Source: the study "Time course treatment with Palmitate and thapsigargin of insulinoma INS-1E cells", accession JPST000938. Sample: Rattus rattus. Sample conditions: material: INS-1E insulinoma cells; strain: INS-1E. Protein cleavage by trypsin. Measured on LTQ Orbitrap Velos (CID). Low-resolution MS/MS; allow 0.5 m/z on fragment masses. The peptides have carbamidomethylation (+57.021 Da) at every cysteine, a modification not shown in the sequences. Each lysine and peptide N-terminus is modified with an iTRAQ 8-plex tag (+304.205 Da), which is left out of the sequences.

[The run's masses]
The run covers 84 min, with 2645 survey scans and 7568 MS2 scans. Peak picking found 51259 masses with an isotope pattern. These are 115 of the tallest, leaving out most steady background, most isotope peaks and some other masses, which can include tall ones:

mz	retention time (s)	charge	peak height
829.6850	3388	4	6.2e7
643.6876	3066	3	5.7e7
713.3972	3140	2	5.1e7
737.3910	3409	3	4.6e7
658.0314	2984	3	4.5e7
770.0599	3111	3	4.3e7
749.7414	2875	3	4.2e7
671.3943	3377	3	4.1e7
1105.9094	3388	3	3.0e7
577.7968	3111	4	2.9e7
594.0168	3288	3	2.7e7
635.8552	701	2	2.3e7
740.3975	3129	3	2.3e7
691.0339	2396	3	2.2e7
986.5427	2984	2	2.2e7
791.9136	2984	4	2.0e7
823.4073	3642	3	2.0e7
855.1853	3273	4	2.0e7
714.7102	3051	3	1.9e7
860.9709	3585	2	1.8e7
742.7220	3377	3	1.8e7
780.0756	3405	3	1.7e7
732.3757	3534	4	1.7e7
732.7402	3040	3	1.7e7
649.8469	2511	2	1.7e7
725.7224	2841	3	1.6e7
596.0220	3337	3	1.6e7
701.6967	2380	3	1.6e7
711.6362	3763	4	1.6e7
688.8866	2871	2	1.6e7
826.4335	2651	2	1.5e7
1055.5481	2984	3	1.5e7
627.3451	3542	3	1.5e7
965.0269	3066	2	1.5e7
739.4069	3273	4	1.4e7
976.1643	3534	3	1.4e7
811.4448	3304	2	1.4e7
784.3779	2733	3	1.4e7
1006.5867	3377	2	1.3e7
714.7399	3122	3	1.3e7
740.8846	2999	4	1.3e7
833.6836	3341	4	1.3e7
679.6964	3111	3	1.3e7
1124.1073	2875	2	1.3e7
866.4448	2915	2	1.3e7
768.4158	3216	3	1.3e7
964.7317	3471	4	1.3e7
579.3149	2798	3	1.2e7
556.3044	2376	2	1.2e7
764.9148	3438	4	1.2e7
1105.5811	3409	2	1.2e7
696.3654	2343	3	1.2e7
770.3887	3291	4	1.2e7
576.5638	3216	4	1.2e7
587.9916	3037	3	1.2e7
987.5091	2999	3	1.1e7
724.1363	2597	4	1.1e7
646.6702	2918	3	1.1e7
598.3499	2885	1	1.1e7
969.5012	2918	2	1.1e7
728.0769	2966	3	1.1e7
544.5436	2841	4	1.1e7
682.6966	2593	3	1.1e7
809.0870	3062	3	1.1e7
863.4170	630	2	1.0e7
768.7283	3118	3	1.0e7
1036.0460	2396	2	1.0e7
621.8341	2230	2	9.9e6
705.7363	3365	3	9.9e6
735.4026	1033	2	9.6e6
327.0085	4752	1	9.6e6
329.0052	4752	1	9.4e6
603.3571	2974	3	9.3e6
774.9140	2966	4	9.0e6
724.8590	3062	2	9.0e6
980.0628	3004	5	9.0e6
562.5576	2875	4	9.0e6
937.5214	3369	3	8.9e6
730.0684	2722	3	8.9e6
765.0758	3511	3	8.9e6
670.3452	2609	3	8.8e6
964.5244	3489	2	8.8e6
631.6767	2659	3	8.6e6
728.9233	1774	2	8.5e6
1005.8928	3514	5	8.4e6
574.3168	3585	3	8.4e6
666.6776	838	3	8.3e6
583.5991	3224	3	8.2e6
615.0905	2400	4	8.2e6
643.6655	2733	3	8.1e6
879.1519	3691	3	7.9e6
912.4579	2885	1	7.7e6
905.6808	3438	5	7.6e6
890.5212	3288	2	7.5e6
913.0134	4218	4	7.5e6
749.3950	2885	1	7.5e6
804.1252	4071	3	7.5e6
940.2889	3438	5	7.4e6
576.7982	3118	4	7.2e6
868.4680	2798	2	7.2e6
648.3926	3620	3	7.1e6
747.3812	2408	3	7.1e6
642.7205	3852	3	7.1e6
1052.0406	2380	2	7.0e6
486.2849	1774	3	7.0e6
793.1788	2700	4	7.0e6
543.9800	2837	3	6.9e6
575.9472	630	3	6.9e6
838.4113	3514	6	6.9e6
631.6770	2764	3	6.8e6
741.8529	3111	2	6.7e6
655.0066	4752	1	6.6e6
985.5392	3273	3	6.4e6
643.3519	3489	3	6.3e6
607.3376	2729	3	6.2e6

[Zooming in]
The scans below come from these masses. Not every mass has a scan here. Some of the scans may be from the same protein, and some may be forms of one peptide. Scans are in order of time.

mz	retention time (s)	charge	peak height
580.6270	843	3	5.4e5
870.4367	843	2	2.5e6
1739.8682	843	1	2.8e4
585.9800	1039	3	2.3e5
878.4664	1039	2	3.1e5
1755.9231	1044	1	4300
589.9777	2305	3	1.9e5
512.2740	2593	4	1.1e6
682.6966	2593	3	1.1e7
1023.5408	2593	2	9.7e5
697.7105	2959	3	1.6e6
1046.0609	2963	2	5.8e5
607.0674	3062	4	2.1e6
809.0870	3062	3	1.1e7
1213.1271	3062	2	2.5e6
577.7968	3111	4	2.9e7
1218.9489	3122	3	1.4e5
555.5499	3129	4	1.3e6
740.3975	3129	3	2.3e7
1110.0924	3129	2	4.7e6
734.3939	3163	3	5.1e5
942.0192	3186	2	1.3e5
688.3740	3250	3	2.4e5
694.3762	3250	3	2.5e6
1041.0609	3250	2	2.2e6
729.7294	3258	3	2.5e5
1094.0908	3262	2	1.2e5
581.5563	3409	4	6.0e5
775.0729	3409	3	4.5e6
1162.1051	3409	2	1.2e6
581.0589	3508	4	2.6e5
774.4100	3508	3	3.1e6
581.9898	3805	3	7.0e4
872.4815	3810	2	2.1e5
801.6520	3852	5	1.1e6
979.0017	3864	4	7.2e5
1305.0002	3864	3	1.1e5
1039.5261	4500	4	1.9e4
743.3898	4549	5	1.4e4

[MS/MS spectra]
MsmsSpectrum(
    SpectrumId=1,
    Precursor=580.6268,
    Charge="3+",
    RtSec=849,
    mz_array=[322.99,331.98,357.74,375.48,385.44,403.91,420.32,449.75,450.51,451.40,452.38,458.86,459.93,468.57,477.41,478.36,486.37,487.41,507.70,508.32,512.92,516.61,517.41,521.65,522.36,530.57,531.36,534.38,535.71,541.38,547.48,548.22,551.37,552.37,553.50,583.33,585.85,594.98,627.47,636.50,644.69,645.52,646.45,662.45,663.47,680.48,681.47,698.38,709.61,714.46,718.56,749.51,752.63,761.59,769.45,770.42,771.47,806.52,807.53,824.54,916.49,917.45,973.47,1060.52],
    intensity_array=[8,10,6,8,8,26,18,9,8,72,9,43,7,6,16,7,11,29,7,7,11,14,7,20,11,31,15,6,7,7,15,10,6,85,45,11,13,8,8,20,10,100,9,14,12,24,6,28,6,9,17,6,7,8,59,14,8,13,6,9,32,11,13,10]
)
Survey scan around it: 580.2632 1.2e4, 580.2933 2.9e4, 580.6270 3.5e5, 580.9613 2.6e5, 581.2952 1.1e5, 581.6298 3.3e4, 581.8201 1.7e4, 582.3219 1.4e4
Fragment matches:
m/z 451.40: y1
m/z 552.37: y2
m/z 680.48: y3
m/z 824.54: y5
m/z 486.37: y6++
m/z 420.32: b1
m/z 583.33: b2
m/z 698.38: b3
m/z 769.45: b4
m/z 916.49: b5
m/z 458.86: b5++
m/z 973.47: b6
m/z 487.41: b6++
m/z 1060.52: b7
m/z 530.57: b7++
m/z 594.98: b8++
m/z 645.52: b9++
m/z 534.38: y2-H2O
m/z 662.45: y3-H2O
m/z 749.51: y4-H2O
m/z 806.52: y5-H2O
m/z 403.91: y5-H2O++
m/z 477.41: y6-H2O++
m/z 449.75: b5-H2O++
m/z 585.85: b8-H2O++
m/z 636.50: b9-H2O++
m/z 452.38: y1 iso1
m/z 681.47: y3 iso1
m/z 770.42: b4 iso1
m/z 917.45: b5 iso1
Best match: DYDAM[Oxidation]GSQTK
Est. probability: 99%
Alternatives: none found
Protein: RuvB-like helicase (Ruvbl2, A0A8I6AAZ0, Rattus norvegicus)

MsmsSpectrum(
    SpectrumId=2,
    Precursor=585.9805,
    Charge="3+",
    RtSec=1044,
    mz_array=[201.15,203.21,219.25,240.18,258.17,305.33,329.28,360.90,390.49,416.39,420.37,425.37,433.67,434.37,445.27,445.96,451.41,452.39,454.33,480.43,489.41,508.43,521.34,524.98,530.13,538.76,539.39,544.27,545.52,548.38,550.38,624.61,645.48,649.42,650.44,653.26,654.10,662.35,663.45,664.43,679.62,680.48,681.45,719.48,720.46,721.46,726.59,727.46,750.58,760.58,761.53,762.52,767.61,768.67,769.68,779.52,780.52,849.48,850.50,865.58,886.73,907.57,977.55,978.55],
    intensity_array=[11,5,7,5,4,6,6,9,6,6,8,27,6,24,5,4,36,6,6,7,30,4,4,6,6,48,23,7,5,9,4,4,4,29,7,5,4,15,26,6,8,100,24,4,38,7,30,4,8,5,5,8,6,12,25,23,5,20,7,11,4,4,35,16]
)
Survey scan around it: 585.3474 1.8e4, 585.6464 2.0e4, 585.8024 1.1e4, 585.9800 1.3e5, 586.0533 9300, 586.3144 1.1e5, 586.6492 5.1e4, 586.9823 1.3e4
Fragment matches:
m/z 451.41: y1
m/z 680.48: y3
m/z 779.52: y4
m/z 907.57: y5
m/z 454.33: y5++
m/z 434.37: b1
m/z 521.34: b2
m/z 649.42: b4
m/z 720.46: b5
m/z 360.90: b5++
m/z 849.48: b6
m/z 425.37: b6++
m/z 977.55: b7
m/z 489.41: b7++
m/z 538.76: b8++
m/z 548.38: y2-NH3
m/z 663.45: y3-NH3
m/z 761.53: y4-H2O
m/z 762.52: y4-NH3
m/z 550.38: a3
m/z 452.39: y1 iso1
m/z 650.44: b4 iso1
m/z 664.43: y3-NH3 iso1
m/z 681.45: y3 iso1
m/z 721.46: b5 iso1
m/z 780.52: y4 iso1
m/z 850.50: b6 iso1
m/z 978.55: b7 iso1
Best match: ESGAAEQVDNK
Est. probability: 99%
Alternatives: none found
Protein: Rabankyrin-5 (Ankfy1, D4A1J6, Rattus norvegicus)

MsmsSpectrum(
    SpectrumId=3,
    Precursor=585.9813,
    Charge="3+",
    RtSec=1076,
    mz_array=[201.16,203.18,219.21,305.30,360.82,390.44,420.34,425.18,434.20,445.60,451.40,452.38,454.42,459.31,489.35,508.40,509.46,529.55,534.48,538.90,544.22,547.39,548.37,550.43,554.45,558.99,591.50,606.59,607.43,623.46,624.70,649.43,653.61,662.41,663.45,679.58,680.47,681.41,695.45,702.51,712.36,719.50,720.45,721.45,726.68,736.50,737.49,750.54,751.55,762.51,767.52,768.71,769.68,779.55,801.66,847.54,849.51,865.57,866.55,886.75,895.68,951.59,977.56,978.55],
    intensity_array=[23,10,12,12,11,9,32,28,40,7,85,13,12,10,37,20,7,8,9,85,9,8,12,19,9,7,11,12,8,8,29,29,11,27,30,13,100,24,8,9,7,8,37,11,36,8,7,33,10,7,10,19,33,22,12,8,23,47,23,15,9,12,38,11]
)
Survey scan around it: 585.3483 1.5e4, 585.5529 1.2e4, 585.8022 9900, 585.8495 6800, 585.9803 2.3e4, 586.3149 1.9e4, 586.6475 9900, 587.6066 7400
Same precursor as scan 2. Shared peaks include scan 2's b6, b7, b7++, b8++, y1, y3, y4 and y5++.
Fragment matches:
m/z 451.40: y1
m/z 680.47: y3
m/z 779.55: y4
m/z 390.44: y4++
m/z 454.42: y5++
m/z 554.45: y7++
m/z 434.20: b1
m/z 649.43: b4
m/z 720.45: b5
m/z 360.82: b5++
m/z 849.51: b6
m/z 977.56: b7
m/z 489.35: b7++
m/z 538.90: b8++
m/z 547.39: y2-H2O
m/z 548.37: y2-NH3
m/z 663.45: y3-NH3
m/z 762.51: y4-NH3
m/z 550.43: a3
m/z 452.38: y1 iso1
m/z 681.41: y3 iso1
m/z 721.45: b5 iso1
m/z 978.55: b7 iso1
Best match: ESGAAEQVDNK
Est. probability: 99%
Alternatives: none found
Protein: Rabankyrin-5 (Ankfy1, D4A1J6, Rattus norvegicus)

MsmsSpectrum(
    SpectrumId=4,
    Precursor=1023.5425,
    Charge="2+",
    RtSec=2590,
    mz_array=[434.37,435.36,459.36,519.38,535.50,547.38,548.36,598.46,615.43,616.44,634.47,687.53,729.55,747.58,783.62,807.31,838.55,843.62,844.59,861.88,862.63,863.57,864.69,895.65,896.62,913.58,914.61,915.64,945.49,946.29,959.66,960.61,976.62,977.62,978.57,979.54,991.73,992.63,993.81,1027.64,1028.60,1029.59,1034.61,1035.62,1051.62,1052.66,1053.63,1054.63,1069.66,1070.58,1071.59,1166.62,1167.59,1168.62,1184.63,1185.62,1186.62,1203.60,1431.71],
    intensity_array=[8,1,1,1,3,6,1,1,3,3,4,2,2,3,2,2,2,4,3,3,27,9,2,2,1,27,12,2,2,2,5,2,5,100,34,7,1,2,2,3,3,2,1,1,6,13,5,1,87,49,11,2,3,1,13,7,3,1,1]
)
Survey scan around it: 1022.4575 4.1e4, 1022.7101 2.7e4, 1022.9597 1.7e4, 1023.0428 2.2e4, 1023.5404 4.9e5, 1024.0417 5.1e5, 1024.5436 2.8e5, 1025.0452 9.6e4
Fragment matches:
m/z 615.43: y5
m/z 843.62: y7
m/z 1069.66: y9
m/z 535.50: y9++
m/z 1184.63: y10
m/z 434.37: b1
m/z 547.38: b2
m/z 634.47: b3
m/z 747.58: b4
m/z 862.63: b5
m/z 977.62: b6
m/z 1051.62: y9-H2O
m/z 1052.66: y9-NH3
m/z 1167.59: y10-NH3
m/z 616.44: b3-H2O
m/z 729.55: b4-H2O
m/z 959.66: b6-H2O
m/z 435.36: b1 iso1
m/z 548.36: b2 iso1
m/z 863.57: b5 iso1
m/z 960.61: b6-H2O iso1
m/z 978.57: b6 iso1
m/z 1053.63: y9-NH3 iso1
m/z 1070.58: y9 iso1
m/z 1168.62: y10-NH3 iso1
Best match: ELSLDDPEVEQVRGR
Est. probability: 99%
Alternatives: none found
Protein: Alanyl-tRNA editing protein Aarsd1 (Aarsd1, Q5XI97, Rattus norvegicus)

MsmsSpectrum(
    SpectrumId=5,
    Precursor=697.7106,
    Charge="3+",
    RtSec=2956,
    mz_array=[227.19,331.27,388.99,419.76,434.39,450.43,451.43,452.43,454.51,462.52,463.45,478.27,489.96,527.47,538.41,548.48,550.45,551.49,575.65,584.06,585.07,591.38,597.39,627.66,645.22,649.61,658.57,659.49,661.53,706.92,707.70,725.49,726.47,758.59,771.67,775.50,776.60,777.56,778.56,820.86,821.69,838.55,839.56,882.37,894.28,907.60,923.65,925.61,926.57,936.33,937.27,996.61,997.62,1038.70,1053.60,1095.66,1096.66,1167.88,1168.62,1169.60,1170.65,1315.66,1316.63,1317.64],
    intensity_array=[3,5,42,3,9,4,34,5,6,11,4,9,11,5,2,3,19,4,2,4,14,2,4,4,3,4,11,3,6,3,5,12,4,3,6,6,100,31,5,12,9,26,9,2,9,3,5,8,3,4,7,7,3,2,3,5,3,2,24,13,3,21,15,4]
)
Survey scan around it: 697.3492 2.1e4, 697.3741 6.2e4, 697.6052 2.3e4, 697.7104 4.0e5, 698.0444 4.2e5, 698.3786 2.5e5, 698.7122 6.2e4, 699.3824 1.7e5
Fragment matches:
m/z 451.43: y1
m/z 550.45: y2
m/z 776.60: y4
m/z 388.99: y4++
m/z 923.65: y5
m/z 462.52: y5++
m/z 1038.70: y6
m/z 1095.66: y7
m/z 548.48: y7++
m/z 584.06: y8++
m/z 627.66: y9++
m/z 434.39: b1
m/z 597.39: b2
m/z 725.49: b3
m/z 838.55: b4
m/z 925.61: b5
m/z 996.61: b6
m/z 1053.60: b7
m/z 527.47: b7++
m/z 1168.62: b8
m/z 585.07: b8++
m/z 1315.66: b9
m/z 658.57: b9++
m/z 706.92: b10++
m/z 661.53: y3-H2O
m/z 758.59: y4-H2O
m/z 907.60: b5-H2O
m/z 489.96: b6-H2O++
m/z 820.86: b12++ or y12-H2O++
m/z 452.43: y1 iso1
m/z 551.49: y2 iso1
m/z 726.47: b3 iso1
m/z 777.56: y4 iso1
m/z 839.56: b4 iso1
m/z 926.57: b5 iso1
m/z 997.62: b6 iso1
m/z 1096.66: y7 iso1
m/z 1169.60: b8 iso1
m/z 1316.63: b9 iso1
Best match: EYQISAGDFPEVK
Est. probability: 99%
Alternatives: none found
Protein: a variant or close relative of EH domain-containing protein 3 (Ehd3, Q8R491, Rattus norvegicus)

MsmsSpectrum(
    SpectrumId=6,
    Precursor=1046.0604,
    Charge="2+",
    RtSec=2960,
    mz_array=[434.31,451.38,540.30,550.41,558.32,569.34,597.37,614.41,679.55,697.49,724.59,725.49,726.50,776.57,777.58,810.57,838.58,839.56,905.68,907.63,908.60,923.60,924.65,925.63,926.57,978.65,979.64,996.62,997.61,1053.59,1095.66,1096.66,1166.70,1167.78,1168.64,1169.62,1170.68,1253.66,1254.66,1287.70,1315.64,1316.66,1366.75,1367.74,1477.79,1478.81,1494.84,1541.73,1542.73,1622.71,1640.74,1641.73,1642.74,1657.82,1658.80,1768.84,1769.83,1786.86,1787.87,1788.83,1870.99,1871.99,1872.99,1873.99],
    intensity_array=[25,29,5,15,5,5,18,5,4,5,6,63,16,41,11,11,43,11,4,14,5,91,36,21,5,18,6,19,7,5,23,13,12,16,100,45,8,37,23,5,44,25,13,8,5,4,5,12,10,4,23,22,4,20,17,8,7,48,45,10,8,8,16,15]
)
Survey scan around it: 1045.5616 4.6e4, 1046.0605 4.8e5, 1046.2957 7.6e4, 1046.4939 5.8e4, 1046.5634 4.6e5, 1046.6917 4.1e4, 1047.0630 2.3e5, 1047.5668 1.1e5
The same neutral mass as scan 5, at another charge and at about the same time. Shared peaks include scan 5's b7, b8, b9, y1, y2, y4, y5 and y7.
Fragment matches:
m/z 451.38: y1
m/z 550.41: y2
m/z 679.55: y3
m/z 776.57: y4
m/z 923.60: y5
m/z 1095.66: y7
m/z 1166.70: y8
m/z 1253.66: y9
m/z 1366.75: y10
m/z 1494.84: y11
m/z 1657.82: y12
m/z 434.31: b1
m/z 597.37: b2
m/z 725.49: b3
m/z 838.58: b4
m/z 996.62: b6
m/z 1053.59: b7
m/z 1168.64: b8
m/z 1315.64: b9
m/z 1541.73: b11
m/z 1640.74: b12
m/z 905.68: y5-H2O
m/z 1477.79: y11-NH3
m/z 907.63: b5-H2O
m/z 978.65: b6-H2O
m/z 1622.71: b12-H2O
m/z 569.34: a2
m/z 697.49: a3
m/z 810.57: a4
m/z 1287.70: a9
m/z 726.50: b3 iso1
m/z 777.58: y4 iso1
m/z 839.56: b4 iso1
m/z 924.65: y5 iso1
m/z 997.61: b6 iso1
m/z 1096.66: y7 iso1
m/z 1169.62: b8 iso1
m/z 1254.66: y9 iso1
m/z 1316.66: b9 iso1
m/z 1367.74: y10 iso1
m/z 1478.81: y11-NH3 iso1
m/z 1542.73: b11 iso1
m/z 1641.73: b12 iso1
m/z 1658.80: y12 iso1
Best match: EYQISAGDFPEVK
Est. probability: 99%
Alternatives: none found
Protein: a variant or close relative of EH domain-containing protein 3 (Ehd3, Q8R491, Rattus norvegicus)

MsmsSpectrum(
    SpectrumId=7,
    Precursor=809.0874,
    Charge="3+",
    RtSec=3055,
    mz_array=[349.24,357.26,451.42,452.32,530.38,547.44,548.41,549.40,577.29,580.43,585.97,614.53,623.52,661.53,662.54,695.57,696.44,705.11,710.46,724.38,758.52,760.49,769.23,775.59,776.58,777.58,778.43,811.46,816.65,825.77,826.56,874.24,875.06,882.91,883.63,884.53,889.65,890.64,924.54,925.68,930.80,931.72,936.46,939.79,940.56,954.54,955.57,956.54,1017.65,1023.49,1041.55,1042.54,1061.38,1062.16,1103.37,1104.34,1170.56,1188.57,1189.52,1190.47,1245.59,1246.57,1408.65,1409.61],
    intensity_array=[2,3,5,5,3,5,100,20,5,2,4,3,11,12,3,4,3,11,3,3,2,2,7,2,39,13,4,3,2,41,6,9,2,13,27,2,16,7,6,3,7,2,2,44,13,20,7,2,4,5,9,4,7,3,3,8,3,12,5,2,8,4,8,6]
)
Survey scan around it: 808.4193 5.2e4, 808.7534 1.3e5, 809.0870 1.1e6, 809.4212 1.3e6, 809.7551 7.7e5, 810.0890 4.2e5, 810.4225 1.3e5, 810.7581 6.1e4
Fragment matches:
m/z 451.42: y1
m/z 548.41: y2
m/z 661.53: y3
m/z 776.58: y4
m/z 889.65: y5
m/z 1017.65: y6
m/z 580.43: b2
m/z 954.54: b6
m/z 1041.55: b7
m/z 1188.57: b8
m/z 1245.59: b9
m/z 623.52: b9++
m/z 1408.65: b10
m/z 705.11: b10++
m/z 825.77: b12++
m/z 882.91: b13++
m/z 939.79: b14++
m/z 530.38: y2-H2O
m/z 758.52: y4-H2O
m/z 936.46: b6-H2O
m/z 1023.49: b7-H2O
m/z 1170.56: b8-H2O
m/z 874.24: b13-H2O++
m/z 549.40: y2 iso1
m/z 662.54: y3 iso1
m/z 777.58: y4 iso1
m/z 890.64: y5 iso1
m/z 955.57: b6 iso1
m/z 1042.54: b7 iso1
m/z 1189.52: b8 iso1
m/z 1246.57: b9 iso1
m/z 1409.61: b10 iso1
Best match: M[Oxidation]QDTSASFGYQLDLPK
Est. probability: 99%
Alternatives: none found
Protein: Mitochondrial import receptor subunit TOM40 homolog (Tomm40, Q75Q40, Rattus norvegicus)

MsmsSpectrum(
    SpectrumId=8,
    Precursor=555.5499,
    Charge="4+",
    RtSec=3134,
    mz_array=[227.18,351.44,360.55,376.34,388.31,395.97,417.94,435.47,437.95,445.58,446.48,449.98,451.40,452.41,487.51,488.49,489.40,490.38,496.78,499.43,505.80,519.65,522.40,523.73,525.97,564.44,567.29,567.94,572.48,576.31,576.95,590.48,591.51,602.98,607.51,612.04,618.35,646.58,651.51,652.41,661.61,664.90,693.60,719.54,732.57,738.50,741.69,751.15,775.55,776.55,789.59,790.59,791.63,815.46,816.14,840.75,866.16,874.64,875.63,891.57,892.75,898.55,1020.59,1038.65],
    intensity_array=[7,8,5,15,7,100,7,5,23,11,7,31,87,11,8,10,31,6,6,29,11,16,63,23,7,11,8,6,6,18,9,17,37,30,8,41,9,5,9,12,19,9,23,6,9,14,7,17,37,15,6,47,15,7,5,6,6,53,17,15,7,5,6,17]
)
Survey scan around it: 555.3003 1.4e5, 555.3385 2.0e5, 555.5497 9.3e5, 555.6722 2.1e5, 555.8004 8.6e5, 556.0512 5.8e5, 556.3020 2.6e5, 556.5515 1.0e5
Fragment matches:
m/z 451.40: y1
m/z 522.40: y2
m/z 651.51: y3
m/z 738.50: y4
m/z 898.55: y5
m/z 449.98: y5++
m/z 499.43: y6++
m/z 591.51: y8++
m/z 664.90: y9++
m/z 693.60: y10++
m/z 751.15: y11++
m/z 815.46: y12++
m/z 866.16: y13++
m/z 376.34: b1
m/z 489.40: b2
m/z 590.48: b3
m/z 719.54: b4
m/z 891.57: b6
m/z 1038.65: b7
m/z 576.31: b8++
m/z 612.04: b9++
m/z 661.61: b10++
m/z 741.69: b11++
m/z 525.97: y7-H2O++
m/z 572.48: b3-H2O
m/z 1020.59: b7-H2O
m/z 602.98: b9-H2O++
m/z 652.41: b10-H2O++
m/z 732.57: b11-H2O++
m/z 452.41: y1 iso1
m/z 490.38: b2 iso1
m/z 892.75: b6 iso1
Best match: ALTEDGFLAVCSEAK
Est. probability: 99%
Alternatives: none found
Protein: Asparagine synthetase [glutamine-hydrolyzing] (Asns, P49088, Rattus norvegicus)

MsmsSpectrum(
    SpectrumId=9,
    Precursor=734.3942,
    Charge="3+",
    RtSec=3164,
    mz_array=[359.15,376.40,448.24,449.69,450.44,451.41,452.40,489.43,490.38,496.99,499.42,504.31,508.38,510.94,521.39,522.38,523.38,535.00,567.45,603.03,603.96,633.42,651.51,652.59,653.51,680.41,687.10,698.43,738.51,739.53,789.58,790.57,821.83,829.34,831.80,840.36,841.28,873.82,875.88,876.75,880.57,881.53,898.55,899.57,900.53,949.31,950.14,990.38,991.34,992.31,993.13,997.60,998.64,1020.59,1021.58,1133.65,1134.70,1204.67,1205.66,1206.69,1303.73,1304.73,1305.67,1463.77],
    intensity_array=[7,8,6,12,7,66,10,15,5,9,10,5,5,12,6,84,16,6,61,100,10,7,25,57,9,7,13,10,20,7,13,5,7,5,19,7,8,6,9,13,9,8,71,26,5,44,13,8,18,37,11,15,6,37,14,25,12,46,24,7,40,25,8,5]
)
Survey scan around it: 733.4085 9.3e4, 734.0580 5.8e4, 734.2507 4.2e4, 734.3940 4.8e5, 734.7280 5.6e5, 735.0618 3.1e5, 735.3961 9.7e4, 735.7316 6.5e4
Relative to scan 8, this peptide measures about 18.01 Da lighter. The peaks in common include scan 8's b1, b2, y1, y2, y3, y4, y5 and y6++. Shifted by that mass, divided by the ion's charge: that scan's b7 to 1020.59, b8++ to 567.45, b9++ to 603.03, b10++ to 652.59.
Fragment matches:
m/z 451.41: y1
m/z 522.38: y2
m/z 651.51: y3
m/z 738.51: y4
m/z 898.55: y5
m/z 997.60: y6
m/z 499.42: y6++
m/z 535.00: y7++
m/z 376.40: b1
m/z 489.43: b2
m/z 1020.59: b7
m/z 510.94: b7++
m/z 1133.65: b8
m/z 567.45: b8++
m/z 1204.67: b9
m/z 603.03: b9++
m/z 1303.73: b10
m/z 652.59: b10++
m/z 1463.77: b11
m/z 840.36: b13++
m/z 875.88: b14++
m/z 504.31: y2-H2O
m/z 633.42: y3-H2O
m/z 880.57: y5-H2O
m/z 452.40: y1 iso1
m/z 490.38: b2 iso1
m/z 523.38: y2 iso1
m/z 739.53: y4 iso1
m/z 899.57: y5 iso1
m/z 998.64: y6 iso1
m/z 1021.58: b7 iso1
m/z 1134.70: b8 iso1
m/z 1205.66: b9 iso1
m/z 1304.73: b10 iso1
Best match: ALT[Dehydrated]EDGFLAVCSEAK
Est. probability: 50%
Alternatives: ALTED[Dehydrated]GFLAVCSEAK 25%; ALTE[Dehydrated]DGFLAVCSEAK 15%
Protein: Asparagine synthetase [glutamine-hydrolyzing] (Asns, P49088, Rattus norvegicus)

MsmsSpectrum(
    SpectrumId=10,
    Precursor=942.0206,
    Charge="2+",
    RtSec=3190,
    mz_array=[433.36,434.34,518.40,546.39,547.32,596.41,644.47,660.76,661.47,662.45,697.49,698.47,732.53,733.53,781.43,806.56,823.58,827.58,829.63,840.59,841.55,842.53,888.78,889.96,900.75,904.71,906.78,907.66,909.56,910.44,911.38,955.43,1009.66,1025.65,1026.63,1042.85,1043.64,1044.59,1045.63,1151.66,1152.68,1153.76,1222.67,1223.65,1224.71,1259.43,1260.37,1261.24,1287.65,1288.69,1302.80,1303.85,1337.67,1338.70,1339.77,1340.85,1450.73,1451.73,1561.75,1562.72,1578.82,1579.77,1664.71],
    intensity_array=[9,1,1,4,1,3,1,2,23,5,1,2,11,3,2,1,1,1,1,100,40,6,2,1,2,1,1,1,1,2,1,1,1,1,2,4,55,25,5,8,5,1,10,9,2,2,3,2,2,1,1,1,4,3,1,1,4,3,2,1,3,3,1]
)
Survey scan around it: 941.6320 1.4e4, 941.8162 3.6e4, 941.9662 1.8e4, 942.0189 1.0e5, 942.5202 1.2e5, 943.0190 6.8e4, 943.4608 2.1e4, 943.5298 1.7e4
Fragment matches:
m/z 596.41: y5
m/z 840.59: y7
m/z 1151.66: y10
m/z 1222.67: y11
m/z 1337.67: y12
m/z 1450.73: y13
m/z 433.36: b1
m/z 546.39: b2
m/z 661.47: b3
m/z 732.53: b4
m/z 1043.64: b7
m/z 1287.65: b9
m/z 434.34: b1 iso1
m/z 547.32: b2 iso1
m/z 662.45: b3 iso1
m/z 733.53: b4 iso1
m/z 841.55: y7 iso1
m/z 1044.59: b7 iso1
m/z 1152.68: y10 iso1
m/z 1223.65: y11 iso1
m/z 1288.69: b9 iso1
m/z 1338.70: y12 iso1
m/z 1451.73: y13 iso1
Best match: QIDAPVDPFPLNPR
Est. probability: 99%
Alternatives: none found
Protein: Pre-rRNA-processing protein TSR1 homolog (Tsr1, D3ZEM8, Rattus norvegicus)

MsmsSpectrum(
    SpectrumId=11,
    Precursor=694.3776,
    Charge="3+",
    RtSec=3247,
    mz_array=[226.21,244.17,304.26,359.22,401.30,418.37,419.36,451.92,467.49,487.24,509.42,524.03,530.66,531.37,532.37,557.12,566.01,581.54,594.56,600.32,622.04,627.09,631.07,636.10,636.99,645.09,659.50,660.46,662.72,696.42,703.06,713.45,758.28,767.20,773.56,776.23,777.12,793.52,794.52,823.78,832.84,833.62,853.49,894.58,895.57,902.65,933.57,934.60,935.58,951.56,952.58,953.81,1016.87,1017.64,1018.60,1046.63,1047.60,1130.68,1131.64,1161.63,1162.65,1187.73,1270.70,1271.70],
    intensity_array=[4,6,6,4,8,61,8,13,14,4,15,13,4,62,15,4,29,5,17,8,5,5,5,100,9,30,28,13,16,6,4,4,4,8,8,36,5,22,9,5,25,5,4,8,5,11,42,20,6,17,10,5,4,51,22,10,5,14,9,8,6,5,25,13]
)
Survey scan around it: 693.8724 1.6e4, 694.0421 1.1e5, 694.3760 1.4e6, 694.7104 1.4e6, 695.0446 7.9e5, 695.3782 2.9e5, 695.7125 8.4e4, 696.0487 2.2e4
Fragment matches:
m/z 304.26: y2
m/z 531.37: y4
m/z 793.52: y6
m/z 894.58: y7
m/z 951.56: y8
m/z 659.50: b3
m/z 773.56: b4
m/z 902.65: b5
m/z 451.92: b5++
m/z 1017.64: b6
m/z 509.42: b6++
m/z 1130.68: b7
m/z 566.01: b7++
m/z 1187.73: b8
m/z 594.56: b8++
m/z 645.09: b9++
m/z 401.30: y3-NH3
m/z 467.49: y8-H2O++
m/z 1046.63: y9-H2O
m/z 524.03: y9-H2O++
m/z 1161.63: y10-H2O
m/z 581.54: y10-H2O++
m/z 703.06: y12-H2O++
m/z 636.10: b9-H2O++
m/z 418.37: b1 or y3
m/z 767.20: b11-H2O++ or y13-H2O++
m/z 776.23: b11++ or y13++
m/z 832.84: b12++ or y14++
m/z 532.37: y4 iso1
m/z 660.46: b3 iso1
m/z 794.52: y6 iso1
m/z 895.57: y7 iso1
m/z 952.58: y8 iso1
m/z 1018.60: b6 iso1
m/z 1131.64: b7 iso1
Best match: LLQNEDLGTVYLNER
Est. probability: 99%
Alternatives: none found
Protein: Pre-rRNA-processing protein TSR1 homolog (Tsr1, D3ZEM8, Rattus norvegicus)

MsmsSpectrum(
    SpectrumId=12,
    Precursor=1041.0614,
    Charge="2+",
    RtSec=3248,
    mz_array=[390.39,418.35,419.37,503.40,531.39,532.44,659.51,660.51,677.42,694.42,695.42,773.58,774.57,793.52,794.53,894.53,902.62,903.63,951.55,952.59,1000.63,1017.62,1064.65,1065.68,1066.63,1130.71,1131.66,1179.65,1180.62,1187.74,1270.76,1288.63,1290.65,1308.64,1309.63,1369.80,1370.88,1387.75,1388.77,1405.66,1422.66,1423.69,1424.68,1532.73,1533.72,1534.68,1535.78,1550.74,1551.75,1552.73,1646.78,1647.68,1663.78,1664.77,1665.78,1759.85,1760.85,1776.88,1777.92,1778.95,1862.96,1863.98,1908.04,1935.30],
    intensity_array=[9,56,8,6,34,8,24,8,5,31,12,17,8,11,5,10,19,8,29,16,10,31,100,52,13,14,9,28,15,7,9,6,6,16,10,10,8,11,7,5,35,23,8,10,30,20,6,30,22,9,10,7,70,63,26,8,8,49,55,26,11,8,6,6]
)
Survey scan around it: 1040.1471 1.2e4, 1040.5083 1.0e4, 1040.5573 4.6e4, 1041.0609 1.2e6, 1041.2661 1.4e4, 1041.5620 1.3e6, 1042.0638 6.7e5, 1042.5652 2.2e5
The same neutral mass as scan 11, at another charge and at about the same time. Recurring here: scan 11's b4, b5, b6, b7, b8, y6, y7 and y8.
Fragment matches:
m/z 694.42: y5
m/z 793.52: y6
m/z 894.53: y7
m/z 951.55: y8
m/z 1064.65: y9
m/z 1179.65: y10
m/z 1308.64: y11
m/z 1422.66: y12
m/z 1550.74: y13
m/z 1663.78: y14
m/z 659.51: b3
m/z 773.58: b4
m/z 902.62: b5
m/z 1017.62: b6
m/z 1130.71: b7
m/z 1187.74: b8
m/z 1288.63: b9
m/z 1387.75: b10
m/z 677.42: y5-NH3
m/z 1290.65: y11-H2O
m/z 1405.66: y12-NH3
m/z 1533.72: y13-NH3
m/z 1000.63: b6-NH3
m/z 1270.76: b9-H2O
m/z 1369.80: b10-H2O
m/z 390.39: a1
m/z 503.40: a2
m/z 418.35: b1 or y3
m/z 531.39: y4 or b2
m/z 1532.73: y13-H2O or b11-H2O
m/z 660.51: b3 iso1
m/z 695.42: y5 iso1
m/z 774.57: b4 iso1
m/z 794.53: y6 iso1
m/z 903.63: b5 iso1
m/z 952.59: y8 iso1
m/z 1065.68: y9 iso1
m/z 1131.66: b7 iso1
m/z 1180.62: y10 iso1
m/z 1309.63: y11 iso1
m/z 1370.88: b10-H2O iso1
m/z 1388.77: b10 iso1
m/z 1423.69: y12 iso1
m/z 1534.68: y13-NH3 iso1
m/z 1551.75: y13 iso1
m/z 1664.77: y14 iso1
Best match: LLQNEDLGTVYLNER
Est. probability: 99%
Alternatives: none found
Protein: Pre-rRNA-processing protein TSR1 homolog (Tsr1, D3ZEM8, Rattus norvegicus)

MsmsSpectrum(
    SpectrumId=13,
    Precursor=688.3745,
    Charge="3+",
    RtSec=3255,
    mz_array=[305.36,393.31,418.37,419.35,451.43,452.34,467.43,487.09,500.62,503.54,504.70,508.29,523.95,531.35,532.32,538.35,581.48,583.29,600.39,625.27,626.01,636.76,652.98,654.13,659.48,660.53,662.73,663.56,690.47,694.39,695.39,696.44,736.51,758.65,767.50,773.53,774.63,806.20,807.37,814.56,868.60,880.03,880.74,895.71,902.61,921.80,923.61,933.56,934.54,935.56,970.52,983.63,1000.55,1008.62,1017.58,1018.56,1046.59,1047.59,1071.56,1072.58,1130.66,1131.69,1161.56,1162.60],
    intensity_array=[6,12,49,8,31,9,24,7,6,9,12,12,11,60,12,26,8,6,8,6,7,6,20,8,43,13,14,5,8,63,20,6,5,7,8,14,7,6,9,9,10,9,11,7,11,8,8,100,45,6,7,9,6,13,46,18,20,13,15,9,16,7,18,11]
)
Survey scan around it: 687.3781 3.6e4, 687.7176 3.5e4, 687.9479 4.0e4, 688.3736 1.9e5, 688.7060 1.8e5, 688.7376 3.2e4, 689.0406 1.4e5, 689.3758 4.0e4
Compared with scan 12, this peptide measures about 18.01 Da lighter. Shared peaks include scan 12's b3, b4, b5, b6, b7 and y5. Shifted by that mass: that scan's y8 to 933.56, y9 to 1046.59, y10 to 1161.56.
Fragment matches:
m/z 531.35: y4
m/z 694.39: y5
m/z 933.56: y8
m/z 467.43: y8++
m/z 1046.59: y9
m/z 523.95: y9++
m/z 1161.56: y10
m/z 581.48: y10++
m/z 418.37: b1
m/z 659.48: b3
m/z 773.53: b4
m/z 902.61: b5
m/z 1017.58: b6
m/z 1130.66: b7
m/z 880.74: b13++
m/z 1000.55: b6-NH3
m/z 814.56: b12-H2O++ or y14-H2O++
m/z 419.35: b1 iso1
m/z 532.32: y4 iso1
m/z 660.53: b3 iso1
m/z 695.39: y5 iso1
m/z 774.63: b4 iso1
m/z 934.54: y8 iso1
m/z 1018.56: b6 iso1
m/z 1047.59: y9 iso1
m/z 1131.69: b7 iso1
m/z 1162.60: y10 iso1
Best match: LLQNEDLGT[Dehydrated]VYLNER
Est. probability: 80%
Alternatives: another sequence or form 20%
Protein: Pre-rRNA-processing protein TSR1 homolog (Tsr1, D3ZEM8, Rattus norvegicus), if the peptide is right

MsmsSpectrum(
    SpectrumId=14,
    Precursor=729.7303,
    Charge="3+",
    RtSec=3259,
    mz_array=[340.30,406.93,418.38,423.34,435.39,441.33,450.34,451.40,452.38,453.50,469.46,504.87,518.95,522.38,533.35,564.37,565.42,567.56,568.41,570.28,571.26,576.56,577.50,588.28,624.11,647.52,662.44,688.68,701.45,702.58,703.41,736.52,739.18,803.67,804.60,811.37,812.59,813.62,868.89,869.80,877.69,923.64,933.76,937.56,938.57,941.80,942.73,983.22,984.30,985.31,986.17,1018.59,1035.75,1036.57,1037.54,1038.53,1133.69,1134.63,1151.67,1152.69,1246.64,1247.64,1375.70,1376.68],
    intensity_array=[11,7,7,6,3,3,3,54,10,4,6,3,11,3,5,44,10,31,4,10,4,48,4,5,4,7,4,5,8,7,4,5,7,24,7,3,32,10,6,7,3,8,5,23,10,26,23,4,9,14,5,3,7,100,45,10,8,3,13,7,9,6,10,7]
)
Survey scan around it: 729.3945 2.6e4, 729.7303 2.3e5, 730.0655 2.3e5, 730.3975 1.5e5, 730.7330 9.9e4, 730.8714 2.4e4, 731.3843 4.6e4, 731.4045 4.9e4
Fragment matches:
m/z 451.40: y1
m/z 564.37: y2
m/z 406.93: y4++
m/z 941.80: y5
m/z 1151.67: y7
m/z 576.56: y7++
m/z 418.38: b1
m/z 533.35: b2
m/z 662.44: b3
m/z 937.56: b5
m/z 1036.57: b6
m/z 567.56: b7++
m/z 1246.64: b8
m/z 624.11: b8++
m/z 1375.70: b9
m/z 923.64: y5-H2O
m/z 701.45: b4-H2O
m/z 1018.59: b6-H2O
m/z 803.67: b11-H2O++
m/z 518.95: b6++ or y6-H2O++
m/z 812.59: y4 or b11++
m/z 452.38: y1 iso1
m/z 565.42: y2 iso1
m/z 938.57: b5 iso1
m/z 1037.54: b6 iso1
m/z 1152.69: y7 iso1
m/z 1247.64: b8 iso1
m/z 1376.68: b9 iso1
Best match: LDEGW[Dioxidation]VPLETM[Oxidation]IK
Est. probability: 85%
Alternatives: another sequence or form 15%
Protein: Lupus La protein homolog (Ssb, P38656, Rattus norvegicus)

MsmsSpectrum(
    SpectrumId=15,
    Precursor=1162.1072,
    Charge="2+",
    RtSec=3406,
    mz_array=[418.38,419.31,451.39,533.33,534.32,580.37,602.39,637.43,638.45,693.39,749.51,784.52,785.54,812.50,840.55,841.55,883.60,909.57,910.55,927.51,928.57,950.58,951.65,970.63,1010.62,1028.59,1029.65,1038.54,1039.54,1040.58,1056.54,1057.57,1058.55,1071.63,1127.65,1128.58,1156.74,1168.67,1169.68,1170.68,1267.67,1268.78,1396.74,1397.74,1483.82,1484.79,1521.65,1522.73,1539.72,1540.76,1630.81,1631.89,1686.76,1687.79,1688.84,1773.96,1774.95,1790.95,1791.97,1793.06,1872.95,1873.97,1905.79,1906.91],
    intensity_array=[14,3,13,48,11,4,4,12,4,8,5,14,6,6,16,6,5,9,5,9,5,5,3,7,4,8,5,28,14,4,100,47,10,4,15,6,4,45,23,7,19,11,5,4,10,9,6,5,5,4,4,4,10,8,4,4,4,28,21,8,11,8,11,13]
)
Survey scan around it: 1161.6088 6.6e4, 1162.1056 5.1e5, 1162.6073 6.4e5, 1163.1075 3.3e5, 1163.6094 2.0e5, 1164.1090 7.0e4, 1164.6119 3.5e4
Fragment matches:
m/z 451.39: y1
m/z 580.37: y2
m/z 637.43: y3
m/z 784.52: y4
m/z 883.60: y5
m/z 970.63: y6
m/z 1071.63: y7
m/z 1168.67: y8
m/z 1267.67: y9
m/z 1396.74: y10
m/z 1483.82: y11
m/z 1630.81: y12
m/z 1790.95: y13
m/z 1905.79: y14
m/z 418.38: b1
m/z 533.33: b2
m/z 693.39: b3
m/z 840.55: b4
m/z 927.51: b5
m/z 1056.54: b6
m/z 1539.72: b11
m/z 1686.76: b12
m/z 1872.95: b14
m/z 1773.96: y13-NH3
m/z 909.57: b5-H2O
m/z 1038.54: b6-H2O
m/z 1521.65: b11-H2O
m/z 812.50: a4
m/z 1028.59: a6
m/z 1127.65: a7
m/z 419.31: b1 iso1
m/z 534.32: b2 iso1
m/z 638.45: y3 iso1
m/z 785.54: y4 iso1
m/z 841.55: b4 iso1
m/z 910.55: b5-H2O iso1
m/z 928.57: b5 iso1
m/z 1039.54: b6-H2O iso1
m/z 1057.57: b6 iso1
m/z 1169.68: y8 iso1
m/z 1268.78: y9 iso1
m/z 1397.74: y10 iso1
m/z 1484.79: y11 iso1
m/z 1522.73: b11-H2O iso1
m/z 1540.76: b11 iso1
m/z 1631.89: y12 iso1
m/z 1687.79: b12 iso1
m/z 1774.95: y13-NH3 iso1
m/z 1791.97: y13 iso1
m/z 1873.97: b14 iso1
m/z 1906.91: y14 iso1
Best match: IDCFSEVPTSVFGEK
Est. probability: 99%
Alternatives: none found
Protein: Nucleolar protein 56 (Nop56, F7FCF9, Rattus norvegicus)

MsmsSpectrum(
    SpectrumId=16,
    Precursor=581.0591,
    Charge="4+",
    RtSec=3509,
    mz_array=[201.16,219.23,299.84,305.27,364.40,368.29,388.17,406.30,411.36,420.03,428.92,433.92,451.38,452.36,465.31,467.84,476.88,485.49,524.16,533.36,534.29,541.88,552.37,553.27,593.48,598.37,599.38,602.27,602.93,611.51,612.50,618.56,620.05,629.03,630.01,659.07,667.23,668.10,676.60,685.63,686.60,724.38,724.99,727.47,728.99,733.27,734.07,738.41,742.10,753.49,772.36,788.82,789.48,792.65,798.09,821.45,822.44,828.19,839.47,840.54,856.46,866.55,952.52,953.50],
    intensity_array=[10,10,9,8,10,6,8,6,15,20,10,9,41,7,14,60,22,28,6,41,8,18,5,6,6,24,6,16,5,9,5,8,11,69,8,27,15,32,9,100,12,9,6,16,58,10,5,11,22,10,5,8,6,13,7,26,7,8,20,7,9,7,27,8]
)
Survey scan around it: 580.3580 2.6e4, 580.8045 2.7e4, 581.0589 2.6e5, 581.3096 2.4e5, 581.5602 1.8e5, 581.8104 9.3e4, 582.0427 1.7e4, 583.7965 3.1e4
Fragment matches:
m/z 451.38: y1
m/z 598.37: y2
m/z 299.84: y2++
m/z 727.47: y3
m/z 364.40: y3++
m/z 856.46: y4
m/z 428.92: y4++
m/z 485.49: y5++
m/z 541.88: y6++
m/z 629.03: y8++
m/z 685.63: y9++
m/z 742.10: y10++
m/z 792.65: y11++
m/z 828.19: y12++
m/z 465.31: b1
m/z 552.37: b2
m/z 738.41: b4
m/z 839.47: b5
m/z 952.52: b6
m/z 533.36: b7++
m/z 798.09: b12++
m/z 821.45: b5-H2O
m/z 611.51: b9-H2O++
m/z 668.10: b10-H2O++
m/z 452.36: y1 iso1
m/z 599.38: y2 iso1
m/z 822.44: b5-H2O iso1
m/z 840.54: b5 iso1
m/z 953.50: b6 iso1
Best match: CSDATLLSSLLEEM[Oxidation]K
Est. probability: 99%
Alternatives: none found
Protein: AP-3 complex subunit delta-1 (Ap3d1, F7F0K5, Rattus norvegicus)

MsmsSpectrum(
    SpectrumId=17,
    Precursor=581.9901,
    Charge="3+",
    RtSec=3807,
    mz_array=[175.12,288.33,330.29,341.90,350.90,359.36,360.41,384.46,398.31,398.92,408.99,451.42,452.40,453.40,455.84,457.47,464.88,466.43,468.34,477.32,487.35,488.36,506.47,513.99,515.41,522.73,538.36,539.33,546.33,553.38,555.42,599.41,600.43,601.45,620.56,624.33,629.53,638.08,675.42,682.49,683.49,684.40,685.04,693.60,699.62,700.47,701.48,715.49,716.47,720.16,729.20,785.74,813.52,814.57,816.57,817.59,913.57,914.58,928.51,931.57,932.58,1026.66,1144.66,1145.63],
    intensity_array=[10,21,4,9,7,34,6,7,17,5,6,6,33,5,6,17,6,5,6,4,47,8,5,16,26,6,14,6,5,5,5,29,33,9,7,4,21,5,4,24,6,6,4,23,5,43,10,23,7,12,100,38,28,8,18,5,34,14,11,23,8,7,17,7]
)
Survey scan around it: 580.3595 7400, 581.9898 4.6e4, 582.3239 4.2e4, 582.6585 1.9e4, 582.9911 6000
Fragment matches:
m/z 175.12: y1
m/z 288.33: y2
m/z 359.36: y3
m/z 487.35: y4
m/z 600.43: y5
m/z 715.49: y6
m/z 816.57: y7
m/z 408.99: y7++
m/z 931.57: y8
m/z 466.43: y8++
m/z 452.40: b1
m/z 599.41: b2
m/z 700.47: b3
m/z 813.52: b4
m/z 928.51: b5
m/z 515.41: b6++
m/z 1144.66: b7
m/z 629.53: b8++
m/z 693.60: b9++
m/z 729.20: b10++
m/z 785.74: b11++
m/z 457.47: y8-H2O++
m/z 1026.66: y9-H2O
m/z 513.99: y9-H2O++
m/z 682.49: b3-H2O
m/z 506.47: b6-H2O++
m/z 620.56: b8-H2O++
m/z 720.16: b10-H2O++
m/z 360.41: y3 iso1
m/z 453.40: b1 iso1
m/z 488.36: y4 iso1
m/z 601.45: y5 iso1
m/z 683.49: b3-H2O iso1
m/z 701.48: b3 iso1
m/z 716.47: y6 iso1
m/z 814.57: b4 iso1
m/z 817.59: y7 iso1
m/z 932.58: y8 iso1
Best match: FFTLDTDLQALR
Est. probability: 99%
Alternatives: none found
Protein: Inactive phospholipase C-like protein 1 (Plcl1, Q62688, Rattus norvegicus)

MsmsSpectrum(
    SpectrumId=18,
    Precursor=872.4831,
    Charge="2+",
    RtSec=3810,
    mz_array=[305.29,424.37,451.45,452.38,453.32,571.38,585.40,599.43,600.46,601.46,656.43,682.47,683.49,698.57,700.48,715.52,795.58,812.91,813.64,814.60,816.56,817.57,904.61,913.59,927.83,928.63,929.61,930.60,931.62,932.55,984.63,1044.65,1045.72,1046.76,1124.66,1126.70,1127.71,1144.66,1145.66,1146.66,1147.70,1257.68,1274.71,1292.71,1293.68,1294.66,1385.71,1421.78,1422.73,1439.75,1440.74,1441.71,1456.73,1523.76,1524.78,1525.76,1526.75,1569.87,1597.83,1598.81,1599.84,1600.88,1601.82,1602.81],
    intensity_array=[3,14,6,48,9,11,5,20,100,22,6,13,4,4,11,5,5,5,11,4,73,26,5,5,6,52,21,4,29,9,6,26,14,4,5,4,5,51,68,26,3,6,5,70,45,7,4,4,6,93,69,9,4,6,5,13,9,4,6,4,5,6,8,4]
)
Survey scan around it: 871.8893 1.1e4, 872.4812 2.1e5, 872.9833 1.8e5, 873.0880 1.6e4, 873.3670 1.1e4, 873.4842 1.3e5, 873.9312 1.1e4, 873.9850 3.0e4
The same neutral mass as scan 17, in a different charge state and at about the same time. Recurring here: that scan's b3, b4, b5, b7, y5, y6, y7 and y8.
Fragment matches:
m/z 600.46: y5
m/z 715.52: y6
m/z 816.56: y7
m/z 931.62: y8
m/z 1044.65: y9
m/z 1145.66: y10
m/z 1292.71: y11
m/z 452.38: b1
m/z 599.43: b2
m/z 700.48: b3
m/z 813.64: b4
m/z 928.63: b5
m/z 1144.66: b7
m/z 1257.68: b8
m/z 1385.71: b9
m/z 1456.73: b10
m/z 1569.87: b11
m/z 698.57: y6-NH3
m/z 913.59: y8-H2O
m/z 1127.71: y10-H2O
m/z 1274.71: y11-H2O
m/z 682.47: b3-H2O
m/z 795.58: b4-H2O
m/z 1126.70: b7-H2O
m/z 424.37: a1
m/z 571.38: a2
m/z 453.32: b1 iso1
m/z 601.46: y5 iso1
m/z 683.49: b3-H2O iso1
m/z 814.60: b4 iso1
m/z 817.57: y7 iso1
m/z 929.61: b5 iso1
m/z 932.55: y8 iso1
m/z 1045.72: y9 iso1
m/z 1146.66: y10 iso1
m/z 1293.68: y11 iso1
Best match: FFTLDTDLQALR
Est. probability: 99%
Alternatives: none found
Protein: Inactive phospholipase C-like protein 1 (Plcl1, Q62688, Rattus norvegicus)

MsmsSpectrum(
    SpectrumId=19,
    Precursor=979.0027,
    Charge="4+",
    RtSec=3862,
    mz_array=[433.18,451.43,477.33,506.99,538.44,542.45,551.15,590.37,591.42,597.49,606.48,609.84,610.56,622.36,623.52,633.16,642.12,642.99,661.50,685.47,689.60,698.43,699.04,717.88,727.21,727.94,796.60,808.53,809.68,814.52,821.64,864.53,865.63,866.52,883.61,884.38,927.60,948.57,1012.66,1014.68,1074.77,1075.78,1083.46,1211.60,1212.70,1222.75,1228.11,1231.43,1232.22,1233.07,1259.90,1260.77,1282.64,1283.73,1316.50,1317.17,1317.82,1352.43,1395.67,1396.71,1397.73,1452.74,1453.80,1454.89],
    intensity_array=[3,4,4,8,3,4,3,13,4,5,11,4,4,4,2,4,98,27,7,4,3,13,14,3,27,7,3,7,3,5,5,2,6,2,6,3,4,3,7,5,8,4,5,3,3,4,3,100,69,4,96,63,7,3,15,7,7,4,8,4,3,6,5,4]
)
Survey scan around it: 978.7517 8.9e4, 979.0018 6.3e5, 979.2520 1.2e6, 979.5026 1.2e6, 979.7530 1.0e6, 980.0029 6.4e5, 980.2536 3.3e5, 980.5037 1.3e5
Fragment matches:
m/z 451.43: y1
m/z 538.44: y2
m/z 685.47: y3
m/z 814.52: y4
m/z 927.60: y5
m/z 1014.68: y6
m/z 1074.77: y17++
m/z 1231.43: y20++
m/z 1259.90: y21++
m/z 1316.50: y22++
m/z 477.33: b2
m/z 590.37: b3
m/z 661.50: b4
m/z 506.99: b7++
m/z 1083.46: b8
m/z 1211.60: b9
m/z 606.48: b9++
m/z 1282.64: b10
m/z 642.12: b10++
m/z 1395.67: b11
m/z 698.43: b11++
m/z 1452.74: b12
m/z 727.21: b12++
m/z 591.42: b3 iso1
m/z 1283.73: b10 iso1
m/z 1396.71: b11 iso1
m/z 1453.80: b12 iso1
Best match: TAIAM[Dioxidation]GMAQALGPDTPFTAIAGSEIFSLEM[Oxidation]SK
Est. probability: 55%
Alternatives: TAIAMGM[Dioxidation]AQALGPDTPFTAIAGSEIFSLEM[Oxidation]SK 30%
Protein: RuvB-like helicase (Ruvbl2, A0A8I6AAZ0, Rattus norvegicus)

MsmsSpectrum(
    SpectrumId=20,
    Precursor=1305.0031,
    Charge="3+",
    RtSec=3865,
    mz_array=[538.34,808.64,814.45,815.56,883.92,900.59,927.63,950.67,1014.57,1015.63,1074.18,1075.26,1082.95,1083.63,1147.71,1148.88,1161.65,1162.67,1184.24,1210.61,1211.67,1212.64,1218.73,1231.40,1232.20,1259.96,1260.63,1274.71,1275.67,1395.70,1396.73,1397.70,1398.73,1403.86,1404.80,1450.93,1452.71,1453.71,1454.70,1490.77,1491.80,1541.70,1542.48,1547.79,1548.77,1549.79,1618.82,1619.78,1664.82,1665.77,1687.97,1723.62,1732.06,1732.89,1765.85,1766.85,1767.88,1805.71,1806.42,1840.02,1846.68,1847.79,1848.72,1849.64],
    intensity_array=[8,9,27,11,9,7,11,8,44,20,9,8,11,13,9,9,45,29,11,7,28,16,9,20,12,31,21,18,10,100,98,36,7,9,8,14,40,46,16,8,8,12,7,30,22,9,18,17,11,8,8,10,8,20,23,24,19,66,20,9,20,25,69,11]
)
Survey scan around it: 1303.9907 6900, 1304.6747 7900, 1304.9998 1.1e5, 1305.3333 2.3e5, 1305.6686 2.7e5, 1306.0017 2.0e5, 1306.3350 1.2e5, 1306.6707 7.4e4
Fragment matches:
m/z 538.34: y2
m/z 814.45: y4
m/z 927.63: y5
m/z 1014.57: y6
m/z 1161.65: y7
m/z 1274.71: y8
m/z 1403.86: y9
m/z 1490.77: y10
m/z 1547.79: y11
m/z 1618.82: y12
m/z 1231.40: y20++
m/z 1259.96: y21++
m/z 1083.63: b8
m/z 1211.67: b9
m/z 1395.70: b11
m/z 1452.71: b12
m/z 1664.82: b14
m/z 1765.85: b15
m/z 1732.06: b31++ or y13
m/z 815.56: y4 iso1
m/z 1015.63: y6 iso1
m/z 1162.67: y7 iso1
m/z 1212.64: b9 iso1
m/z 1275.67: y8 iso1
m/z 1396.73: b11 iso1
m/z 1404.80: y9 iso1
m/z 1491.80: y10 iso1
m/z 1548.77: y11 iso1
m/z 1619.78: y12 iso1
m/z 1665.77: b14 iso1
m/z 1766.85: b15 iso1
Best match: TAIAM[Dioxidation]GMAQALGPDTPFTAIAGSEIFSLEM[Oxidation]SK
Est. probability: 50%
Alternatives: TAIAMGM[Dioxidation]AQALGPDTPFTAIAGSEIFSLEM[Oxidation]SK 35%; another sequence or form 15%
Protein: RuvB-like helicase (Ruvbl2, A0A8I6AAZ0, Rattus norvegicus)

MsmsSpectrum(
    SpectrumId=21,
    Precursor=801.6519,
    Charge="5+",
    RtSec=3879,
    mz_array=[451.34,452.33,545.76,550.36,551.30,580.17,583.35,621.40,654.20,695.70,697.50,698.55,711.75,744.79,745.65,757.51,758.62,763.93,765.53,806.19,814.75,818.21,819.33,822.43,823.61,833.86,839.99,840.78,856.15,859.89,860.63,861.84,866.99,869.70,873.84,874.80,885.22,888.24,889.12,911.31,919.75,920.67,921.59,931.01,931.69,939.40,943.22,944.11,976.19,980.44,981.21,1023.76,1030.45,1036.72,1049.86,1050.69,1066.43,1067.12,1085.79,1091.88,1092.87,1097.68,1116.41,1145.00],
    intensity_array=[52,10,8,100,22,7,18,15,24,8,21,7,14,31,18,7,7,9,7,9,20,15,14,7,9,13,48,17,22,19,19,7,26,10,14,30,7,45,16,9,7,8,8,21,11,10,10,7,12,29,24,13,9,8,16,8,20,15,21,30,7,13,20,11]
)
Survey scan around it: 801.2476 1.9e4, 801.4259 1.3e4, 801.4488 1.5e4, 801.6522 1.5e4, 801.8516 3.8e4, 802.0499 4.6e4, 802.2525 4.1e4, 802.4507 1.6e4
Fragment matches: none
Best match: not identified

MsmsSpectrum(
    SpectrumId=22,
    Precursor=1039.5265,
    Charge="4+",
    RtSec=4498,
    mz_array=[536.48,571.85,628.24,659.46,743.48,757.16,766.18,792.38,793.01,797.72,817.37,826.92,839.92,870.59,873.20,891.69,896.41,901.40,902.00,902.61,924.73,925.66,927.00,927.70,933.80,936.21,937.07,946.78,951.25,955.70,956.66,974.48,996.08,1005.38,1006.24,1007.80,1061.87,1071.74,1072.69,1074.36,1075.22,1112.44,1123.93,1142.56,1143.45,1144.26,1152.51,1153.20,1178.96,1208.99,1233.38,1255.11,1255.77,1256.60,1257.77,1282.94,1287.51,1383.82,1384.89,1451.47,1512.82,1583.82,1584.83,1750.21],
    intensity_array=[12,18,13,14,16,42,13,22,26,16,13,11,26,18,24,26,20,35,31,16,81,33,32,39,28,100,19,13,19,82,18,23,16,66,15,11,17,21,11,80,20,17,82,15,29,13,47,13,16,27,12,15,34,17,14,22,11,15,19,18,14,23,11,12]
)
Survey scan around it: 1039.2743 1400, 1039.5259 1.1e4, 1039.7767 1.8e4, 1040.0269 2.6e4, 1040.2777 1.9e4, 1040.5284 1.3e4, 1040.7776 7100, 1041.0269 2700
Fragment matches: none
Best match: not identified

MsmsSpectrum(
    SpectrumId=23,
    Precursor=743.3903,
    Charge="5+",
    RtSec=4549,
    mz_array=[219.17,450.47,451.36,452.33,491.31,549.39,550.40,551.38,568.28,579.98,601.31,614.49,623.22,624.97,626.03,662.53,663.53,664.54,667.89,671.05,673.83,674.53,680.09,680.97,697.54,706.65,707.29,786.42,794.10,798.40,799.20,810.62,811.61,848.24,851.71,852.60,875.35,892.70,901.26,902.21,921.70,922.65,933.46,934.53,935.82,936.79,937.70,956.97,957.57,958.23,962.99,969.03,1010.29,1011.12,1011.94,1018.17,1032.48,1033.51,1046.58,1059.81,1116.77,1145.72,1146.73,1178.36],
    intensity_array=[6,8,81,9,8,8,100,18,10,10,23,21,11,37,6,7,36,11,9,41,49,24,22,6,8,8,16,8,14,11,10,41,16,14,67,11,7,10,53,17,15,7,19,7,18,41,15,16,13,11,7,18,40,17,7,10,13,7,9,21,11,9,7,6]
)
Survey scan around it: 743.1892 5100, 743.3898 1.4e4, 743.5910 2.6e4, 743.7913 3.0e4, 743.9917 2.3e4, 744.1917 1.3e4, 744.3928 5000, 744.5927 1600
Fragment matches:
m/z 451.36: y1
m/z 550.40: y2
m/z 663.53: y3
m/z 810.62: y4
m/z 848.24: y12++
m/z 921.70: y13++
m/z 956.97: y14++
m/z 1178.36: y18++
m/z 933.46: b6
m/z 579.98: b8++
m/z 680.09: b10++
m/z 794.10: b12++
m/z 851.71: b13++
m/z 901.26: b14++
m/z 936.79: b15++
m/z 1010.29: b16++
m/z 1059.81: b17++
m/z 452.33: y1 iso1
m/z 664.54: y3 iso1
m/z 811.61: y4 iso1
m/z 934.53: b6 iso1
Best match: VM[Oxidation]AHSSPQSILDDVAM[Oxidation]VLDEEAEVFIVK
Est. probability: 99%
Alternatives: none found
Protein: RNA-binding protein 25 (Rbm25, A0A8I6GMR5, Rattus norvegicus)

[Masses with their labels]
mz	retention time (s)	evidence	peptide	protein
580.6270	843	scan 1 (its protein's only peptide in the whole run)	DYDAM[Oxidation]GSQTK	Ruvbl2 (rests on one peptide)
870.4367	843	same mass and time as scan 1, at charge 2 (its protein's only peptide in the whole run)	DYDAM[Oxidation]GSQTK	Ruvbl2 (rests on one peptide)
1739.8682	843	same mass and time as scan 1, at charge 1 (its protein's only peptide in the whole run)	DYDAM[Oxidation]GSQTK	Ruvbl2 (rests on one peptide)
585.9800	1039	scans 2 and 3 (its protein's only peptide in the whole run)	ESGAAEQVDNK	Ankfy1 (rests on one peptide)
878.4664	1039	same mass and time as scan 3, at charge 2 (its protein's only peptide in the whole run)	ESGAAEQVDNK	Ankfy1 (rests on one peptide)
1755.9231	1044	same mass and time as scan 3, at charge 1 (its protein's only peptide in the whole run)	ESGAAEQVDNK	Ankfy1 (rests on one peptide)
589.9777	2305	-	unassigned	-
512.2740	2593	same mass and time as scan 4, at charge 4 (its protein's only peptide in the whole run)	ELSLDDPEVEQVRGR	Aarsd1 (rests on one peptide)
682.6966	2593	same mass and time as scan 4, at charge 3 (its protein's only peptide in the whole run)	ELSLDDPEVEQVRGR	Aarsd1 (rests on one peptide)
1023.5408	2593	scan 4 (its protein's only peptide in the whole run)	ELSLDDPEVEQVRGR	Aarsd1 (rests on one peptide)
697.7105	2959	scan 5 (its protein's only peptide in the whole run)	EYQISAGDFPEVK	a variant or close relative of Ehd3 (rests on one peptide)
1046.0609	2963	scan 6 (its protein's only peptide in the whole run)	EYQISAGDFPEVK	a variant or close relative of Ehd3 (rests on one peptide)
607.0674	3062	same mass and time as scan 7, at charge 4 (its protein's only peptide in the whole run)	M[Oxidation]QDTSASFGYQLDLPK	Tomm40 (rests on one peptide)
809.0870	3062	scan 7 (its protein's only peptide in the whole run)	M[Oxidation]QDTSASFGYQLDLPK	Tomm40 (rests on one peptide)
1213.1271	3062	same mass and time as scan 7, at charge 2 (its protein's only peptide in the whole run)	M[Oxidation]QDTSASFGYQLDLPK	Tomm40 (rests on one peptide)
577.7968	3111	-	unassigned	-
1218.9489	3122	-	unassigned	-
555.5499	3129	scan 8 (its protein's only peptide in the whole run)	ALTEDGFLAVCSEAK	Asns (rests on one peptide)
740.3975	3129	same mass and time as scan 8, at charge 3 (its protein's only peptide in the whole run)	ALTEDGFLAVCSEAK	Asns (rests on one peptide)
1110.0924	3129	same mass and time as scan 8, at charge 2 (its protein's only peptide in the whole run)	ALTEDGFLAVCSEAK	Asns (rests on one peptide)
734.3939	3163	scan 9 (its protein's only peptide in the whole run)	ALT[Dehydrated]EDGFLAVCSEAK (site uncertain)	Asns (rests on one peptide)
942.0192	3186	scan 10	QIDAPVDPFPLNPR	Tsr1
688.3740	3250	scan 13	LLQNEDLGT[Dehydrated]VYLNER (uncertain)	Tsr1, if the peptide is right
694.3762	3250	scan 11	LLQNEDLGTVYLNER	Tsr1
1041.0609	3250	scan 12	LLQNEDLGTVYLNER	Tsr1
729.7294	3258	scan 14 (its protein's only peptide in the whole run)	LDEGW[Dioxidation]VPLETM[Oxidation]IK	Ssb (rests on one peptide)
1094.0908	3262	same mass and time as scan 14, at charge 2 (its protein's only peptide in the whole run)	LDEGW[Dioxidation]VPLETM[Oxidation]IK	Ssb (rests on one peptide)
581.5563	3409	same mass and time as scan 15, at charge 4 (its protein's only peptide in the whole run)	IDCFSEVPTSVFGEK	Nop56 (rests on one peptide)
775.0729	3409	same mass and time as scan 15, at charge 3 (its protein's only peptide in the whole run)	IDCFSEVPTSVFGEK	Nop56 (rests on one peptide)
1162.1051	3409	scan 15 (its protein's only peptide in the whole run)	IDCFSEVPTSVFGEK	Nop56 (rests on one peptide)
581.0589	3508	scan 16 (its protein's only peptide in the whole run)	CSDATLLSSLLEEM[Oxidation]K	Ap3d1 (rests on one peptide)
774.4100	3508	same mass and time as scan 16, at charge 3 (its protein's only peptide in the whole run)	CSDATLLSSLLEEM[Oxidation]K	Ap3d1 (rests on one peptide)
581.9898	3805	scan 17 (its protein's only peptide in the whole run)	FFTLDTDLQALR	Plcl1 (rests on one peptide)
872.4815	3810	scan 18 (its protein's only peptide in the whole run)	FFTLDTDLQALR	Plcl1 (rests on one peptide)
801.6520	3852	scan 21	unassigned	-
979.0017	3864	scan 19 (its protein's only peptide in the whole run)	TAIAM[Dioxidation]GMAQALGPDTPFTAIAGSEIFSLEM[Oxidation]SK (site uncertain)	Ruvbl2 (rests on one peptide)
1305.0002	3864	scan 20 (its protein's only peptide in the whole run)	TAIAM[Dioxidation]GMAQALGPDTPFTAIAGSEIFSLEM[Oxidation]SK (site uncertain)	Ruvbl2 (rests on one peptide)
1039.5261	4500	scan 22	unassigned	-
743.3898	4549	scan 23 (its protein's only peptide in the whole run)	VM[Oxidation]AHSSPQSILDDVAM[Oxidation]VLDEEAEVFIVK	Rbm25 (rests on one peptide)

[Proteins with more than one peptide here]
- Scans 1, 19 and 20: 2 peptides of RuvB-like helicase (Ruvbl2, A0A8I6AAZ0, Rattus norvegicus). These scans cover residues 81-112 and 211-220 of its 476 residues.
- Scans 10, 11 and 12: 2 peptides of Pre-rRNA-processing protein TSR1 homolog (Tsr1, D3ZEM8, Rattus norvegicus). These scans cover residues 110-124 and 309-322 of its 812 residues. Scan 13 may belong here too.